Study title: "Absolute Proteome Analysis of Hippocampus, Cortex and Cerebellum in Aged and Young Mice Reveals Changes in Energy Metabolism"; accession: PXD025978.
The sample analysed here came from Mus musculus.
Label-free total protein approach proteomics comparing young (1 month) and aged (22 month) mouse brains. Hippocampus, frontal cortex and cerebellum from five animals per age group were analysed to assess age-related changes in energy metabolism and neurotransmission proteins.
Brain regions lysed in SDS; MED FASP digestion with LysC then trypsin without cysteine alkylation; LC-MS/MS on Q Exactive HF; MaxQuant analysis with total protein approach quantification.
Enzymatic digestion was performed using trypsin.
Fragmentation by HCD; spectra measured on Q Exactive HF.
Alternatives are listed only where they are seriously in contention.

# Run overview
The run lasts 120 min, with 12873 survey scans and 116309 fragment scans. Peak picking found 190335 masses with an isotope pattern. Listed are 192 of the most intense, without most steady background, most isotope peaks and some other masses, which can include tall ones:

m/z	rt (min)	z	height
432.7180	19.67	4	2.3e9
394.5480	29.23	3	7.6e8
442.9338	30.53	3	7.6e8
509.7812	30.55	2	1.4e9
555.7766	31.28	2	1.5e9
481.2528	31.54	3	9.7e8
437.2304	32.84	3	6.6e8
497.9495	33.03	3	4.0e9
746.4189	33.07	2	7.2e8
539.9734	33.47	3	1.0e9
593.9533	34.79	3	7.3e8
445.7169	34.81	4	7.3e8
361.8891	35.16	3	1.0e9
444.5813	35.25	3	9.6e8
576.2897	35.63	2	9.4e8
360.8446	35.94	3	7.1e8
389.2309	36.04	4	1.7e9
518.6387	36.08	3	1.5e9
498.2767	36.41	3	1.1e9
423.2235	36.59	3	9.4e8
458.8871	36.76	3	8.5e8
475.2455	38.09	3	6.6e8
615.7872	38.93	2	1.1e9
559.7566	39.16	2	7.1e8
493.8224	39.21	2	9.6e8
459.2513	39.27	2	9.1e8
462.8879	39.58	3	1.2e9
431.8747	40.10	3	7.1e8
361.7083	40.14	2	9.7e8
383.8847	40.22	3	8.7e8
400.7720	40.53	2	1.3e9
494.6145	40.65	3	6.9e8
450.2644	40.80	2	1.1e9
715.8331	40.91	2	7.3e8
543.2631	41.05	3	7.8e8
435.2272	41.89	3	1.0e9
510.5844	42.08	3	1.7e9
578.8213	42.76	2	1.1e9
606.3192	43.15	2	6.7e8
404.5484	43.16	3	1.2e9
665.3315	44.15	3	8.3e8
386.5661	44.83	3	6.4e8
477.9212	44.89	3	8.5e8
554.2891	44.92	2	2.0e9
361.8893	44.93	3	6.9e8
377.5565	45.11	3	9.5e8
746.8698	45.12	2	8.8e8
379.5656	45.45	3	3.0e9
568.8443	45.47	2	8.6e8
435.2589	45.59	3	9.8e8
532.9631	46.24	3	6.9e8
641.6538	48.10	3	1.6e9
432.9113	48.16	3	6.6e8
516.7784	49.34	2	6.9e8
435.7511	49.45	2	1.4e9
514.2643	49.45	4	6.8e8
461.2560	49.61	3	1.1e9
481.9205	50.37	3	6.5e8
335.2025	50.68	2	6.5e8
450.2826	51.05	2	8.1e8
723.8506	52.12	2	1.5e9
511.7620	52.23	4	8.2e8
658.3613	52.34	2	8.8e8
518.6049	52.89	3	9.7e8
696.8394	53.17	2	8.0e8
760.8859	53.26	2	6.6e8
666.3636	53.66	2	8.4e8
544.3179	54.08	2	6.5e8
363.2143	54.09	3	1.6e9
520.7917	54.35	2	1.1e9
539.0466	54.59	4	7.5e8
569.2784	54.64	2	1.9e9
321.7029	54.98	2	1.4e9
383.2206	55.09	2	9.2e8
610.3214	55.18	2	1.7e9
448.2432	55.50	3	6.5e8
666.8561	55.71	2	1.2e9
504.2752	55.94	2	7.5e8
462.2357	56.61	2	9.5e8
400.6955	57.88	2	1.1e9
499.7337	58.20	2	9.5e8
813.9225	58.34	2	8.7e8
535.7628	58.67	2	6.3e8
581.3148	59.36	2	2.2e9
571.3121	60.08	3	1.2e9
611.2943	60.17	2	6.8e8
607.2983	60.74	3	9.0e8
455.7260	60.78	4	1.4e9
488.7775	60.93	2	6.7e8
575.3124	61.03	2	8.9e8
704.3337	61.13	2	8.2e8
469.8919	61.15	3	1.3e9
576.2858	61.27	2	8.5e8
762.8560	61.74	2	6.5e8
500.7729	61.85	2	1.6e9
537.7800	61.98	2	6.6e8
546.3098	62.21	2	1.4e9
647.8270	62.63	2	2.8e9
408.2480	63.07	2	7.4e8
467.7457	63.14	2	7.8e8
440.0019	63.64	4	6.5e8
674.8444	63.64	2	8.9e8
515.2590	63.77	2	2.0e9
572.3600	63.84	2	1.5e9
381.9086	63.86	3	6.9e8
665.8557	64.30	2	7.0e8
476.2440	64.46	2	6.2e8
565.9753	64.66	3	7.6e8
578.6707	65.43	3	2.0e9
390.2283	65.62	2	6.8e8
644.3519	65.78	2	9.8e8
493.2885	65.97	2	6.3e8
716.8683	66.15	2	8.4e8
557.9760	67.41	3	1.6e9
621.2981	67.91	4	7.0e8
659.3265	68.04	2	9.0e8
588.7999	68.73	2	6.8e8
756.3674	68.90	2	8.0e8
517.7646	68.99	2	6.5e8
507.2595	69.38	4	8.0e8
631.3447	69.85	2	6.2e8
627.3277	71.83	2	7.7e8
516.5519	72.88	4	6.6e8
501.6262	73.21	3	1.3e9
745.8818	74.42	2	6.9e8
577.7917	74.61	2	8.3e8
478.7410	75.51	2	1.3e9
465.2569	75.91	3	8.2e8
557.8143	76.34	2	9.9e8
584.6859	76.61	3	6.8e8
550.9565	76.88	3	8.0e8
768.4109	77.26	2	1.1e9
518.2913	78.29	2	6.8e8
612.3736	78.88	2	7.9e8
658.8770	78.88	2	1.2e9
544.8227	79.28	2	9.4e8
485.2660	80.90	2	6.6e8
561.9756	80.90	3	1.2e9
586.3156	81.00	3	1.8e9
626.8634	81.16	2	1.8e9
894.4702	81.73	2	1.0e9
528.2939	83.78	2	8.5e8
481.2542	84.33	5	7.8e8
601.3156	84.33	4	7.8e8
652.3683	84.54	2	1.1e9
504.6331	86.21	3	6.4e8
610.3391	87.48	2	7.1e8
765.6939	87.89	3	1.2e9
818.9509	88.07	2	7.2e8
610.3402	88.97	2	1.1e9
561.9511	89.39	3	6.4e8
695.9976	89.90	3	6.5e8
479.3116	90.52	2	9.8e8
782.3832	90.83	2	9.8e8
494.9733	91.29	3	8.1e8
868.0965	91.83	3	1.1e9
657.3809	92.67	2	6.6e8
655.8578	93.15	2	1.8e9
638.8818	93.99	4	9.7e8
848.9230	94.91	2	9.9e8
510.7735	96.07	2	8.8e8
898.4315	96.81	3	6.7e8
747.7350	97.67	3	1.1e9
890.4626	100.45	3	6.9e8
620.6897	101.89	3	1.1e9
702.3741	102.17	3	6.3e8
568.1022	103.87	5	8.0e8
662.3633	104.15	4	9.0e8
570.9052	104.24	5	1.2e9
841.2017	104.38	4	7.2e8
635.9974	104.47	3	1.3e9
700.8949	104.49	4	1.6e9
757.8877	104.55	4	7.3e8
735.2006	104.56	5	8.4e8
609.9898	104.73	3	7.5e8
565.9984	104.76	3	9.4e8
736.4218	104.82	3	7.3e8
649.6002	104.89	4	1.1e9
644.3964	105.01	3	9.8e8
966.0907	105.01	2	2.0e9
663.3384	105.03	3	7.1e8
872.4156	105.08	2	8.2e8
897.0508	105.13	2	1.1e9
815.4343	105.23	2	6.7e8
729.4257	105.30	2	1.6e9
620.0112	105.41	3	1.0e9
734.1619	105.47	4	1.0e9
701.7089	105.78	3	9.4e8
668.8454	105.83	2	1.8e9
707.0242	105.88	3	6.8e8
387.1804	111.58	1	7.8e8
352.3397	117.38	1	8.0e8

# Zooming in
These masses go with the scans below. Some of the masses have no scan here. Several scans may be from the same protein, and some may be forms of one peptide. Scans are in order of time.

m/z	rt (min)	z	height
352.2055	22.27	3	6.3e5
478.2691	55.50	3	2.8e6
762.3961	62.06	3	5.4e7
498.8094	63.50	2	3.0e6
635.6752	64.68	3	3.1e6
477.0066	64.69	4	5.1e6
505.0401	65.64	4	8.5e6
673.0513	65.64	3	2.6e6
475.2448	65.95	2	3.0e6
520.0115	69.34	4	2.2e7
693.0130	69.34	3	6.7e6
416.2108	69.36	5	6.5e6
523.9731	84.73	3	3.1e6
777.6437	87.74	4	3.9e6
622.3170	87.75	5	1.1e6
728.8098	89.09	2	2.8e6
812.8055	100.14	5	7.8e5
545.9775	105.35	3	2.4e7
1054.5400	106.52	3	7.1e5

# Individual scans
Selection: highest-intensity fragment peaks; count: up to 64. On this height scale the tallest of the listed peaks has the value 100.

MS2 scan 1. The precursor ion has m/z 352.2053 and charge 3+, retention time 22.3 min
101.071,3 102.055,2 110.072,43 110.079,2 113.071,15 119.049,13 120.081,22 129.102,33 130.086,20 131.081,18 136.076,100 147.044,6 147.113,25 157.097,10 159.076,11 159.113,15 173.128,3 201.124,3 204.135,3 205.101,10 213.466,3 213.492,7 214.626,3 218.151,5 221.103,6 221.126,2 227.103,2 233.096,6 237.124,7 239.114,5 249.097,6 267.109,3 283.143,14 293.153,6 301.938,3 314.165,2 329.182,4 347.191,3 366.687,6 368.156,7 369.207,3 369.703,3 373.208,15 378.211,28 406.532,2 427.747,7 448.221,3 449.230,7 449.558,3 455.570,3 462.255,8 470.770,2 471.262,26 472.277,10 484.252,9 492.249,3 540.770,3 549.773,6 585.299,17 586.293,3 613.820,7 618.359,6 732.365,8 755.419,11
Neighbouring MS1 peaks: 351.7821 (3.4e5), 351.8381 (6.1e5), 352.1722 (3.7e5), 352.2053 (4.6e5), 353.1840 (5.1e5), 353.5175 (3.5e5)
Identified fragments: 110.07 imm. H, 129.10 y1-H2O, 130.09 y1-NH3, 147.11 y1, 173.13 a2, 201.12 b2, 369.21 y6-H2O²⁺, 369.70 y6-NH3²⁺, 378.21 y6²⁺, 427.75 y7²⁺, 462.26 y8-H2O²⁺, 471.26 y8²⁺, 618.36 y5, 755.42 y6
Shortlist:
1. LSVHDRSLK - confident
Source protein: Probable phospholipid-transporting ATPase IIA (Atp9a, O70228)
Probable second peptide in the scan: GTYFTHEAK [z=3] - 159.08 b2, 218.15 y2, 347.19 y3, 484.25 y4, 585.30 y5, 732.37 y6

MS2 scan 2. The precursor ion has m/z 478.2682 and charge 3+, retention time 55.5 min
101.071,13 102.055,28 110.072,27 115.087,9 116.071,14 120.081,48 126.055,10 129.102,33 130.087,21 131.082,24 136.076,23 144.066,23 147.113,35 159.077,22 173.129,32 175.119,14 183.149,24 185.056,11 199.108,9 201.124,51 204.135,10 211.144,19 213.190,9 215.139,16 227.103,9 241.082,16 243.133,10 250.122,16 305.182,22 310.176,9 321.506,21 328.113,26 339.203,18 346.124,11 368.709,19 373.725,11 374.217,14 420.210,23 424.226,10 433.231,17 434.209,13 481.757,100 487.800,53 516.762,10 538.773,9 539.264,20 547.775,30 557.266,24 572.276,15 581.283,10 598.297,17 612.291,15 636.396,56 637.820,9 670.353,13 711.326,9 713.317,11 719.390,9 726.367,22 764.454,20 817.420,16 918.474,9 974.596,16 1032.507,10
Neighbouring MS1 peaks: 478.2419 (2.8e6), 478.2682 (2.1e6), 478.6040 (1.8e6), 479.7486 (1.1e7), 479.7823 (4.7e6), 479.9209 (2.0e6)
Identified fragments: 101.07 imm. Q, 110.07 imm. H, 116.07 a1, 129.10 y1-H2O, 130.09 y1-NH3, 144.07 b1, 147.11 y1, 241.08 b2-H2O, 328.11 b3-H2O, 339.20 int. PLQ, 346.12 b3, 374.22 y6-NH3²⁺, 487.80 y8²⁺, 636.40 y5, 764.45 y6, 974.60 y8
Shortlist:
1. (+42.01)-TDSIPLQPVRHK - confident
Source protein: Probable phospholipid-transporting ATPase IIA (Atp9a, O70228)

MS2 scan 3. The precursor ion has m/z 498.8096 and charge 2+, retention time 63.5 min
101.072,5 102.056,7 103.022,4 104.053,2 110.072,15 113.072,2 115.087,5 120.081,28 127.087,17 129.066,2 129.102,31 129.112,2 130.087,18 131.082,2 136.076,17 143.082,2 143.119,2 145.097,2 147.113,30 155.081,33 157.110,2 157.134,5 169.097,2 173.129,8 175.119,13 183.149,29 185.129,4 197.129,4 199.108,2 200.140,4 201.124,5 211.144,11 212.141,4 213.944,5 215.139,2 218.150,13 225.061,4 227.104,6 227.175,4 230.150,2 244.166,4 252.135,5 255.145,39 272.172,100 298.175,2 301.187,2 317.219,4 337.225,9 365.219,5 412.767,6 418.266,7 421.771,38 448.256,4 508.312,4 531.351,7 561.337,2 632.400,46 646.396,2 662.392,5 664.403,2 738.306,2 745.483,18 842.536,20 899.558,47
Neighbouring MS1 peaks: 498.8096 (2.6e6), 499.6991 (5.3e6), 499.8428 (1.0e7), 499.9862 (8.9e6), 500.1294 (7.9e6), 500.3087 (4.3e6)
Identified fragments: 127.09 a2, 129.10 y1-H2O, 130.09 y1-NH3, 147.11 y1, 155.08 b2, 183.15 int. PI-CO, 197.13 int. IT-H2O, 200.14 y2-H2O, 201.12 y2-NH3, 211.14 int. PI, 215.14 int. IT, 218.15 y2, 252.14 b3, 317.22 y3, 337.23 a4, 365.22 b4, 412.77 y8-H2O²⁺, 418.27 y4, 421.77 y8²⁺, 448.26 b5-H2O, 531.35 y5, 561.34 b6-H2O, 632.40 y6, 662.39 b7-H2O, 745.48 y7, 842.54 y8, 899.56 y9
Shortlist:
1. PGPITLTVAK - confident
Source protein: Segment polarity protein dishevelled homolog DVL-3 (Dvl3, Q61062)

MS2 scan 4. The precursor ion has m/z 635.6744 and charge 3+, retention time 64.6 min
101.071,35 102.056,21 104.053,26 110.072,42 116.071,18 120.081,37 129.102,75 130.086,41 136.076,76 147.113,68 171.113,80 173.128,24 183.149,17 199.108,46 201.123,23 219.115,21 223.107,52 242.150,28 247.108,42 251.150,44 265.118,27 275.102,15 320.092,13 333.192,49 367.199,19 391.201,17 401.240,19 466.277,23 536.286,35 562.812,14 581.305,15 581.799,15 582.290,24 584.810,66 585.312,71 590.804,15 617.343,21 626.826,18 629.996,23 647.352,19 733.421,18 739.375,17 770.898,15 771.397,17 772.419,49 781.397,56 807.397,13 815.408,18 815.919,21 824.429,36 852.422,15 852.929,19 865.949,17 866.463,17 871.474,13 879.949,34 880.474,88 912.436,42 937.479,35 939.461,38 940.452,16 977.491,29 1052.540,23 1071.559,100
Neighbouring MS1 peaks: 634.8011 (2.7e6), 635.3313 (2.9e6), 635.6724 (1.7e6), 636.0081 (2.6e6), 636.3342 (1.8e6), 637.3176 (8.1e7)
Identified fragments: 101.07 imm. Q, 102.06 imm. E, 104.05 imm. M, 120.08 imm. F, 129.10 y1-H2O, 130.09 y1-NH3, 147.11 y1, 391.20 b7²⁺, 562.81 y9²⁺, 630.00 parent-NH3³⁺, 733.42 y6, 781.40 b7, 879.95 b15²⁺, 912.44 b8
Shortlist:
1. NQRVPADMIFLRTSEK - probable
Source protein: Probable phospholipid-transporting ATPase IIA (Atp9a, O70228)

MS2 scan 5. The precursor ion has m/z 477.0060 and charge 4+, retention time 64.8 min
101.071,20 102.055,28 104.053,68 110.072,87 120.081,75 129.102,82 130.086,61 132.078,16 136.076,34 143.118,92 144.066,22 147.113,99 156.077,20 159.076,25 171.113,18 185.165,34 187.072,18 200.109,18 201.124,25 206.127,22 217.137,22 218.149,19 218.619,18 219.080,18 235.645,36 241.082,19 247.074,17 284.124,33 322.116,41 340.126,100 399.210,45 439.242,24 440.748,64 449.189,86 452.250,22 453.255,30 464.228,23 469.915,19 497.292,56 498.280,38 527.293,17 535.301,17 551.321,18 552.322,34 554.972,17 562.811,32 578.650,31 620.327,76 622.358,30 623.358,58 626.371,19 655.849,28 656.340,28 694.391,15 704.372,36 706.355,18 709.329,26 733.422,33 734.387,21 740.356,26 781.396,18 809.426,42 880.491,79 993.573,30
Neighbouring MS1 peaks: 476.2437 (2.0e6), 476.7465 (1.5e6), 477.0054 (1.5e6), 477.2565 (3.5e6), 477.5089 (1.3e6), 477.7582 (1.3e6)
The same neutral mass as scan 4, in a different charge state and at about the same time. The peaks in common include scan 4's b7, y1, y6 and y9²⁺.
Identified fragments: 101.07 imm. Q, 102.06 imm. E, 104.05 imm. M, 120.08 imm. F, 129.10 y1-H2O, 130.09 y1-NH3, 147.11 y1, 200.11 b3²⁺, 284.12 int. PAD, 399.21 b3, 440.75 y7²⁺, 469.92 y12³⁺, 497.29 y8²⁺, 498.28 b4, 554.97 y14³⁺, 562.81 y9²⁺, 655.85 y11²⁺, 704.37 y12²⁺, 733.42 y6, 781.40 b7, 880.49 y7, 993.57 y8
Shortlist:
1. NQRVPADMIFLRTSEK - confident
Source protein: Probable phospholipid-transporting ATPase IIA (Atp9a, O70228)

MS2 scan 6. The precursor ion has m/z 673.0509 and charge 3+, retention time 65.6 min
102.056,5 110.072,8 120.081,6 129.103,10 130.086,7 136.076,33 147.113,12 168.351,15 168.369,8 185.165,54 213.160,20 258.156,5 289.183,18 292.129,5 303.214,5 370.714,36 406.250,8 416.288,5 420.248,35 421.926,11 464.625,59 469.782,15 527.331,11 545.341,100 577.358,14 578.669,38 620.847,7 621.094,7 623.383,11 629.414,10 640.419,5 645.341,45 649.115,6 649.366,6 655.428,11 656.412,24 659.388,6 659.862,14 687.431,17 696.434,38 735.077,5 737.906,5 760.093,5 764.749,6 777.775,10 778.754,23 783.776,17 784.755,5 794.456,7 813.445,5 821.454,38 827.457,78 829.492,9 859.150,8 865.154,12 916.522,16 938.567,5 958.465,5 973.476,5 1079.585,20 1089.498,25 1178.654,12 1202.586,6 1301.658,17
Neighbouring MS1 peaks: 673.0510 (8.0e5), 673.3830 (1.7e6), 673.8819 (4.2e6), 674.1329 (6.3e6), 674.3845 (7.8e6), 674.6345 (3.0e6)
Identified fragments: 102.06 imm. E, 110.07 imm. H, 129.10 y1-H2O, 130.09 y1-NH3, 136.08 imm. Y, 147.11 y1, 289.18 b5²⁺, 303.21 y2, 370.71 b6²⁺, 420.25 b7²⁺, 469.78 b8²⁺, 577.36 b5, 659.39 y5, 829.49 y7, 916.52 y8, 938.57 b8, 1079.59 y9, 1178.65 y10
Shortlist:
1. RLGLHYVVYSGLENIRK - confident
Source protein: NmrA-like family domain-containing protein 1 (Nmral1, Q8K2T1)

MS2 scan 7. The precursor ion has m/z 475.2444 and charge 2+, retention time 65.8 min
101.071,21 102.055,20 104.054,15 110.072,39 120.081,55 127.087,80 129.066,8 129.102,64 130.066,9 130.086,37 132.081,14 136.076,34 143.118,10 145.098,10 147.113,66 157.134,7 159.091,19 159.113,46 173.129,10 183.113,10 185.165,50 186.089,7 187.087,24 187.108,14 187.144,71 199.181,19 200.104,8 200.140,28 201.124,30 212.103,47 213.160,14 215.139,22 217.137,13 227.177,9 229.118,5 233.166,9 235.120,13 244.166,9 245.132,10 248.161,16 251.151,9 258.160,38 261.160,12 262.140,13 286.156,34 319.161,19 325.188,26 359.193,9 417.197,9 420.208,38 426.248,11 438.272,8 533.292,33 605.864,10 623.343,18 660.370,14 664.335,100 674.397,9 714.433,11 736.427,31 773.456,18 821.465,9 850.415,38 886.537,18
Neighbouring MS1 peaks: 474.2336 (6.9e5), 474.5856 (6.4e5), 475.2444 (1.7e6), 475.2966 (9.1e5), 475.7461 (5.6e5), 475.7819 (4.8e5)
Identified fragments: 104.05 imm. M, 129.10 y1-H2O, 130.09 y1-NH3, 147.11 y1, 159.09 imm. W, 258.16 a2, 262.14 y2, 286.16 b2, 319.16 y3, 417.20 b3, 420.21 y4, 533.29 y5, 664.34 y6, 850.42 y7
Shortlist:
1. VWMLTGDK - confident
Source protein: Probable phospholipid-transporting ATPase IIA (Atp9a, O70228)

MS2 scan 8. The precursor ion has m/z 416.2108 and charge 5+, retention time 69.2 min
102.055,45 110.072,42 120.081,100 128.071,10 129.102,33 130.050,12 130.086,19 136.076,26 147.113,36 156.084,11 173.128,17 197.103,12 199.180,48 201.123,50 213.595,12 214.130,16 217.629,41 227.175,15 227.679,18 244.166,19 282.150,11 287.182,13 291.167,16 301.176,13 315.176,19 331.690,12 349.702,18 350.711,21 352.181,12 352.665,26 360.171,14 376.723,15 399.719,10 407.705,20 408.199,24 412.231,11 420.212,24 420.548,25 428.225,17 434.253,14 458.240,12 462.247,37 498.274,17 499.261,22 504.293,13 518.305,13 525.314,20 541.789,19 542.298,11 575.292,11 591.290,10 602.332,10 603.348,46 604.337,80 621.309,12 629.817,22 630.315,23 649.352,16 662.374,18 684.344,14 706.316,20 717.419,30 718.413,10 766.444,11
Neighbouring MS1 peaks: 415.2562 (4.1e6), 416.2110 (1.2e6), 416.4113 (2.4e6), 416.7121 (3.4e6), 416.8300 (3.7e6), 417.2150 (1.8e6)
Identified fragments: 102.06 imm. E, 110.07 imm. H, 120.08 imm. F, 129.10 y1-H2O, 130.09 y1-NH3, 147.11 y1, 197.10 b2-NH3, 214.13 b2, 287.18 a3, 291.17 y3, 315.18 b3, 420.21 y12³⁺, 420.55 y12³⁺ iso1, 428.23 y4, 434.25 a4, 462.25 b4, 499.26 y5, 591.29 b5, 621.31 y12-NH3²⁺, 629.82 y12²⁺, 630.32 y12²⁺ iso1, 684.34 y7, 706.32 b6
Shortlist:
1. GRTFEDIARAFEGQAHSGK - confident
Source protein: Solute carrier family 2, facilitated glucose transporter member 3 (Slc2a3, P32037)

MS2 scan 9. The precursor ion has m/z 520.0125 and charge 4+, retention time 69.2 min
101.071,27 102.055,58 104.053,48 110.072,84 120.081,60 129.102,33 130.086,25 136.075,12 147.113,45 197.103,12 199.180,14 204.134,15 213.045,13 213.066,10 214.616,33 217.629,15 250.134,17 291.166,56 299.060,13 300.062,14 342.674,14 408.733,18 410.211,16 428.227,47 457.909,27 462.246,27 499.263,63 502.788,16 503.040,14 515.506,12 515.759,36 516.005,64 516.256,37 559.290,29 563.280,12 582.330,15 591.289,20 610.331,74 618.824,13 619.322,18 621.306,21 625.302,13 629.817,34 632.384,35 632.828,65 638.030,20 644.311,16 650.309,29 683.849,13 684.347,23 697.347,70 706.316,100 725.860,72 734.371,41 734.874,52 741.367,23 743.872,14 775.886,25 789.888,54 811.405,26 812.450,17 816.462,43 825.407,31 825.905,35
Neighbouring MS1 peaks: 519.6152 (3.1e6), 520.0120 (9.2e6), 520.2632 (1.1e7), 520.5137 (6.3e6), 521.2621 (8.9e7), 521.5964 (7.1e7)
The same neutral mass as scan 8, at another charge and at about the same time. Recurring here: scan 8's b5, b6, y1, y3, y4, y5, y7 and y12²⁺.
Identified fragments: 101.07 imm. Q, 102.06 imm. E, 110.07 imm. H, 120.08 imm. F, 129.10 y1-H2O, 130.09 y1-NH3, 147.11 y1, 197.10 b2-NH3, 204.13 y2, 214.62 y4²⁺, 250.13 y5²⁺, 291.17 y3, 342.67 y7²⁺, 428.23 y4, 457.91 y13³⁺, 462.25 b4, 499.26 y5, 515.51 parent-H2O⁴⁺, 515.76 parent-NH3⁴⁺, 516.01 parent-NH3⁴⁺ iso1, 516.26 parent-NH3⁴⁺ iso2, 559.29 b10²⁺, 591.29 b5, 621.31 y12-NH3²⁺, 625.30 b17³⁺, 629.82 y12²⁺, 632.83 b11²⁺, 644.31 b18³⁺, 684.35 y7, 697.35 b12²⁺, 706.32 b6, 725.86 b13²⁺, 734.87 y14-H2O²⁺, 743.87 y14²⁺, 789.89 b14²⁺, 825.41 b15²⁺, 825.91 b15²⁺ iso1
Shortlist:
1. GRTFEDIARAFEGQAHSGK - confident
Source protein: Solute carrier family 2, facilitated glucose transporter member 3 (Slc2a3, P32037)

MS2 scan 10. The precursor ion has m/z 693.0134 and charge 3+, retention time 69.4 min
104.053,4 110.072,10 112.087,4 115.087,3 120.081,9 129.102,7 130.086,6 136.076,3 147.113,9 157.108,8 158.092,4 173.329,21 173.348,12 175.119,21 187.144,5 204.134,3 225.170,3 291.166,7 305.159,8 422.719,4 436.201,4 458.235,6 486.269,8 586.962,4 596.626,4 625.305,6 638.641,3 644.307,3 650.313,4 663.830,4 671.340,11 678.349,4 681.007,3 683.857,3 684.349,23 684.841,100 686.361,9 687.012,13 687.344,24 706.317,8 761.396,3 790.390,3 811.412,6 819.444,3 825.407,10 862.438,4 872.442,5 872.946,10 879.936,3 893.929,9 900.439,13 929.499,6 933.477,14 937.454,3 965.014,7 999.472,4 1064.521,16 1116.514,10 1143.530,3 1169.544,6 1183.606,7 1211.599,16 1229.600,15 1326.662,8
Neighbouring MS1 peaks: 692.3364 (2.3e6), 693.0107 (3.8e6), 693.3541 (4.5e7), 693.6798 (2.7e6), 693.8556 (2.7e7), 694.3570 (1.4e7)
The same neutral mass as scan 8, in a different charge state and at about the same time. Recurring here: that scan's b6, y1, y3 and y7.
Identified fragments: 110.07 imm. H, 112.09 imm. R-NH3, 120.08 imm. F, 129.10 y1-H2O, 130.09 y1-NH3, 147.11 y1, 158.09 b3²⁺, 204.13 y2, 291.17 y3, 305.16 y6-H2O²⁺, 684.35 y7, 686.36 y13²⁺, 687.01 parent-H2O³⁺, 687.34 parent-NH3³⁺, 706.32 b6, 825.41 b15²⁺, 893.93 b16²⁺, 937.45 b17²⁺
Shortlist:
1. GRTFEDIARAFEGQAHSGK - probable
Source protein: Solute carrier family 2, facilitated glucose transporter member 3 (Slc2a3, P32037)
Probable second peptide in the scan: RISEQFTAMFR [z=2] - 175.12 y1, 486.27 b4, 761.40 b6, 862.44 b7, 900.44 y7, 933.48 b8, 1064.52 b9, 1116.51 y9, 1229.60 y10

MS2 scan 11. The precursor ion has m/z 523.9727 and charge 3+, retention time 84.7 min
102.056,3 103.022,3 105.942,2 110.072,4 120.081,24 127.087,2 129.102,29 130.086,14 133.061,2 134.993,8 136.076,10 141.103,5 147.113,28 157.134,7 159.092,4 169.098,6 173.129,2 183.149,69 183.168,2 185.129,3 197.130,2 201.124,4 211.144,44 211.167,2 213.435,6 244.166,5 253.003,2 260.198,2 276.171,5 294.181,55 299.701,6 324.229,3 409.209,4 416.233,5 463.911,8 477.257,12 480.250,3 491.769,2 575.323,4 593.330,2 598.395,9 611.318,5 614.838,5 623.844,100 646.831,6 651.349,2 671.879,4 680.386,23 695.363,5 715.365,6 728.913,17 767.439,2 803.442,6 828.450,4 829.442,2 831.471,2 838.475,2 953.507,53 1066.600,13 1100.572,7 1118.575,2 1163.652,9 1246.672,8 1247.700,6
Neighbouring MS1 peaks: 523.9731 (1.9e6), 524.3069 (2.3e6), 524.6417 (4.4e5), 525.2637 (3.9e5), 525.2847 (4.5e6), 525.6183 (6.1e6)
Identified fragments: 102.06 imm. E, 120.08 imm. F, 129.10 y1-H2O, 130.09 y1-NH3, 141.10 int. PA-CO, 147.11 y1, 157.13 int. LA-CO, 169.10 int. PA, 173.13 int. VT-CO, 183.15 a2, 185.13 int. LA, 201.12 int. VT, 211.14 b2, 276.17 y2-H2O, 294.18 y2, 324.23 b3, 409.21 y3, 416.23 y11³⁺, 480.25 y4, 575.32 y10²⁺, 593.33 y5, 614.84 y11-H2O²⁺, 623.84 y11²⁺, 671.88 y12-NH3²⁺, 680.39 y12²⁺, 728.91 y13²⁺, 1246.67 y11
Shortlist:
1. LPLPAERVTLADFK - confident
Source protein: Segment polarity protein dishevelled homolog DVL-3 (Dvl3, Q61062)

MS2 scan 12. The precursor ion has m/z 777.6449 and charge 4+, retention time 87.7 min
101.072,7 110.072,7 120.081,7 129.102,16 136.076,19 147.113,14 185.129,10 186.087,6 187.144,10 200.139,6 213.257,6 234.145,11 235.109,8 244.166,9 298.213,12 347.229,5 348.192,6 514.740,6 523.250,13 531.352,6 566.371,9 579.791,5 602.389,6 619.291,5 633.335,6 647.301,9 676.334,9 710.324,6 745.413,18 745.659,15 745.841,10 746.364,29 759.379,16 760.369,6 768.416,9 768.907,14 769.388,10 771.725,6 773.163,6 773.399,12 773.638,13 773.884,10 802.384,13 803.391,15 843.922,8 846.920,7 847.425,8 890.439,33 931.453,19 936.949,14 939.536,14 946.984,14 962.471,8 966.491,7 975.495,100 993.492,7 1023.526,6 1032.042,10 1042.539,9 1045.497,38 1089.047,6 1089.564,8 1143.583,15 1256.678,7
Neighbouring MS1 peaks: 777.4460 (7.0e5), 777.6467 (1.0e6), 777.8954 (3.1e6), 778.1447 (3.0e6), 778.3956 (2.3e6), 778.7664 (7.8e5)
Identified fragments: 101.07 imm. Q, 110.07 imm. H, 129.10 y1-H2O, 136.08 imm. Y, 147.11 y1, 185.13 int. AL, 186.09 int. GQ, 234.15 y2, 235.11 int. YA, 298.21 int. ALL, 347.23 y3, 514.74 b9-NH3²⁺, 523.25 b9²⁺, 531.35 y5, 579.79 b10²⁺, 602.39 y6, 647.30 b5, 746.36 b6, 773.40 parent-NH3⁴⁺, 803.39 b7, 846.92 y15²⁺, 847.43 y15²⁺ iso1, 890.44 y16²⁺, 931.45 b8, 946.98 y17²⁺, 966.49 y18-H2O²⁺, 975.50 y18²⁺, 1023.53 y9, 1032.04 y19²⁺, 1045.50 b9, 1089.05 y20²⁺
Shortlist:
1. KPEEYVGQNIGLSTCRHTAEEYAALLSK - confident
Source protein: NmrA-like family domain-containing protein 1 (Nmral1, Q8K2T1)

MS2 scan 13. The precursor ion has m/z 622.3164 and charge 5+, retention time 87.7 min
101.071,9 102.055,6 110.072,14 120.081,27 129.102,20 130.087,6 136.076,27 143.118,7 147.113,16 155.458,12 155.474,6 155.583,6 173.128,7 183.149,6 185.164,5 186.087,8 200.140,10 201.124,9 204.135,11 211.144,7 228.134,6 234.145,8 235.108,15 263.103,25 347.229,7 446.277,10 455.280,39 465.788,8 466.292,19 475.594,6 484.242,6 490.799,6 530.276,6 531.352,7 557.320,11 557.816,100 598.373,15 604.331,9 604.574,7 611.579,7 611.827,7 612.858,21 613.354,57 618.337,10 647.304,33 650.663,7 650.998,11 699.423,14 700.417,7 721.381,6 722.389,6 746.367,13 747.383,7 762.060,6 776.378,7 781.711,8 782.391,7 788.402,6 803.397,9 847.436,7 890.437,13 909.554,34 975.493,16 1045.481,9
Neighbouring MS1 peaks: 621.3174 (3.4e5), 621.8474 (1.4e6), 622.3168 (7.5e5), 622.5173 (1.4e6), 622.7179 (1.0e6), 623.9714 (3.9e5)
Same neutral mass as scan 12, at another charge and at about the same time. Shared peaks include scan 12's b6, b7, y1, y2, y3, y5, y16²⁺ and y18²⁺.
Identified fragments: 101.07 imm. Q, 102.06 imm. E, 110.07 imm. H, 129.10 y1-H2O, 130.09 y1-NH3, 136.08 imm. Y, 147.11 y1, 234.15 y2, 347.23 y3, 484.24 b4, 531.35 y5, 647.30 b5, 650.66 y18³⁺, 651.00 y18³⁺ iso1, 746.37 b6, 781.71 b21³⁺, 803.40 b7, 890.44 y16²⁺, 975.49 y18²⁺
Shortlist:
1. KPEEYVGQNIGLSTCRHTAEEYAALLSK - probable
Source protein: NmrA-like family domain-containing protein 1 (Nmral1, Q8K2T1)

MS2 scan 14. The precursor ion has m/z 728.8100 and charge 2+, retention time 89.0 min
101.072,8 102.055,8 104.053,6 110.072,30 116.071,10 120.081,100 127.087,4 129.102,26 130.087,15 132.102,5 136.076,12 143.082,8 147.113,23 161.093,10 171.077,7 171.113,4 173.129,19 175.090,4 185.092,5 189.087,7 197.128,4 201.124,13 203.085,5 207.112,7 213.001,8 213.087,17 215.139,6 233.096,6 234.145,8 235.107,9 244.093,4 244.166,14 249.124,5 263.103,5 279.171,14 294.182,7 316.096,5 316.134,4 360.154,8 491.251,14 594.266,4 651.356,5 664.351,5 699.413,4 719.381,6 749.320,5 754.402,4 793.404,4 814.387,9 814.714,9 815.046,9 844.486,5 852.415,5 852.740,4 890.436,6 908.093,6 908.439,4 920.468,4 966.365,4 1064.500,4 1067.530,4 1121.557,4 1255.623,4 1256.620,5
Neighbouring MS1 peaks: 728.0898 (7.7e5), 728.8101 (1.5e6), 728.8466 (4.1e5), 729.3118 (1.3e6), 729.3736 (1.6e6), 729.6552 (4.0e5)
Identified fragments: 101.07 imm. Q, 104.05 imm. M, 120.08 imm. F, 132.10 y1, 233.10 b2, 279.17 y2, 316.10 int. CPD, 316.13 b3-H2O, 360.15 int. PDF, 491.25 y4, 594.27 y5, 749.32 b7, 966.37 b9
Shortlist:
1. MTTTDQANCPDFL - confident
Source protein: Apolipoprotein D (Apod, P51910)

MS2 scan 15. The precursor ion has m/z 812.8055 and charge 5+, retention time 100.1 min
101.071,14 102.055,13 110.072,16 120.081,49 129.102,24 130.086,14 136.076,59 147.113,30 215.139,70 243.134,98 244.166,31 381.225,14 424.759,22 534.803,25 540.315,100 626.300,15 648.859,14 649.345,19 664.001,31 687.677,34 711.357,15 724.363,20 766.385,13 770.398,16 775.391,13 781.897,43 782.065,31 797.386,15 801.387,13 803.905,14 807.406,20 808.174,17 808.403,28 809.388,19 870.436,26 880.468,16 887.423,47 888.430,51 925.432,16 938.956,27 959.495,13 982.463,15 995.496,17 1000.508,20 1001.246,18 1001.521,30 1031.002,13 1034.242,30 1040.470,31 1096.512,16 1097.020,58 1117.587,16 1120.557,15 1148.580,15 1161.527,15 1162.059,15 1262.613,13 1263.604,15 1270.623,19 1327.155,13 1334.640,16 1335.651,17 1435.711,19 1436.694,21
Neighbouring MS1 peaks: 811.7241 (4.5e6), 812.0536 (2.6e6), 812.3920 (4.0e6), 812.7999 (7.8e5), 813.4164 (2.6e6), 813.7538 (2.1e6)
Identified fragments: 101.07 imm. Q, 102.06 imm. E, 110.07 imm. H, 120.08 imm. F, 129.10 y1-H2O, 130.09 y1-NH3, 136.08 imm. Y, 147.11 y1, 424.76 b8²⁺, 534.80 b10²⁺, 540.32 y5, 648.86 b12²⁺, 766.39 y7-NH3, 809.39 parent-NH3⁵⁺, 870.44 y8, 1096.51 b20-H2O²⁺, 1097.02 b20-NH3²⁺, 1162.06 b21²⁺, 1262.61 b34³⁺, 1270.62 b23-NH3²⁺, 1327.16 b24-NH3²⁺, 1335.65 b24²⁺
Shortlist:
1. RLHLGTVAYGLDSMDEVQSHIFSIYTQQSQDPPAQK - probable
Source protein: Probable phospholipid-transporting ATPase IIA (Atp9a, O70228)

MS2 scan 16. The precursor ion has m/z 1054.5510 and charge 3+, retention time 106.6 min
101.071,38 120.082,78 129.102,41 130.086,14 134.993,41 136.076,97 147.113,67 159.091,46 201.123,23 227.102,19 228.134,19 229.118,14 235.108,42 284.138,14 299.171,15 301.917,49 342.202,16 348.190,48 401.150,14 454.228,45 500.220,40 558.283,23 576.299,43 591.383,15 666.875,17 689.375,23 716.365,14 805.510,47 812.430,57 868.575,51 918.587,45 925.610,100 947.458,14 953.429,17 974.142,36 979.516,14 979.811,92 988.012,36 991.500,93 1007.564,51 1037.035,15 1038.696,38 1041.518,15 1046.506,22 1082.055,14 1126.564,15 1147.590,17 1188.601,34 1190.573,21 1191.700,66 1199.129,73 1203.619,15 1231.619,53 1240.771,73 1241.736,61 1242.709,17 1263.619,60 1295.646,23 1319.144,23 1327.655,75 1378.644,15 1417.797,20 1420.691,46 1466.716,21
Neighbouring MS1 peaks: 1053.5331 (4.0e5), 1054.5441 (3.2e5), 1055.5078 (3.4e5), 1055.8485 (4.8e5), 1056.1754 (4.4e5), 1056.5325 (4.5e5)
Identified fragments: 120.08 imm. F, 129.10 y1-H2O, 130.09 y1-NH3, 147.11 y1, 235.11 b2, 342.20 int. LLD, 348.19 b3, 401.15 int. PMDG, 558.28 b5-H2O, 576.30 b5, 689.38 b6, 868.58 y8, 925.61 y9, 979.52 y19²⁺, 1038.70 y10, 1041.52 b10-CH4SO, 1188.60 y23²⁺, 1240.77 y12
Shortlist:
1. SFLLDLPM(+15.99)GDVPMDGMSVSDLGPVVLSLLK - unlikely
2. SFLLDLPMGDVPMDGM(+15.99)SVSDLGPVVLSLLK - unlikely
3. SFLLDLPMGDVPM(+15.99)DGMSVSDLGPVVLSLLK - unlikely
Source protein: NmrA-like family domain-containing protein 1 (Nmral1, Q8K2T1)

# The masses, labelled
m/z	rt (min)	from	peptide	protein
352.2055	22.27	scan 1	LSVHDRSLK	Atp9a
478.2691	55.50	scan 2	(+42.01)-TDSIPLQPVRHK	Atp9a
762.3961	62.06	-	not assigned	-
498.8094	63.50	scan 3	PGPITLTVAK	Dvl3
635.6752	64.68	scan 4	NQRVPADMIFLRTSEK	Atp9a
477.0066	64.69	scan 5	NQRVPADMIFLRTSEK	Atp9a
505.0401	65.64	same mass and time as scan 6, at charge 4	RLGLHYVVYSGLENIRK	Nmral1
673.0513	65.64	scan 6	RLGLHYVVYSGLENIRK	Nmral1
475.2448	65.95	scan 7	VWMLTGDK	Atp9a
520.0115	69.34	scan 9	GRTFEDIARAFEGQAHSGK	Slc2a3
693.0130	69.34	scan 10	GRTFEDIARAFEGQAHSGK	Slc2a3
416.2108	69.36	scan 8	GRTFEDIARAFEGQAHSGK	Slc2a3
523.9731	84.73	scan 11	LPLPAERVTLADFK	Dvl3
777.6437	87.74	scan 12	KPEEYVGQNIGLSTCRHTAEEYAALLSK	Nmral1
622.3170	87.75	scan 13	KPEEYVGQNIGLSTCRHTAEEYAALLSK	Nmral1
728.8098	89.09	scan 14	MTTTDQANCPDFL	Apod
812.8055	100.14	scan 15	RLHLGTVAYGLDSMDEVQSHIFSIYTQQSQDPPAQK	Atp9a
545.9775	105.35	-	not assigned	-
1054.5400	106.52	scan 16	SFLLDLPM(+15.99)GDVPMDGMSVSDLGPVVLSLLK (site uncertain)	Nmral1

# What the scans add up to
- Scans 1, 2, 4, 5, 7 and 15: 5 peptides of Probable phospholipid-transporting ATPase IIA (Atp9a, O70228). These scans cover residues 2-13, 166-181, 405-440, 623-631 and 673-680 of its 1047 residues.
- Scans 3 and 11: 2 peptides of Segment polarity protein dishevelled homolog DVL-3 (Dvl3, Q61062). These scans cover residues 21-34 and 326-335 of its 716 residues.
- Scans 6, 12, 13 and 16: 3 peptides of NmrA-like family domain-containing protein 1 (Nmral1, Q8K2T1). These scans cover residues 113-129 and 183-240 of its 309 residues.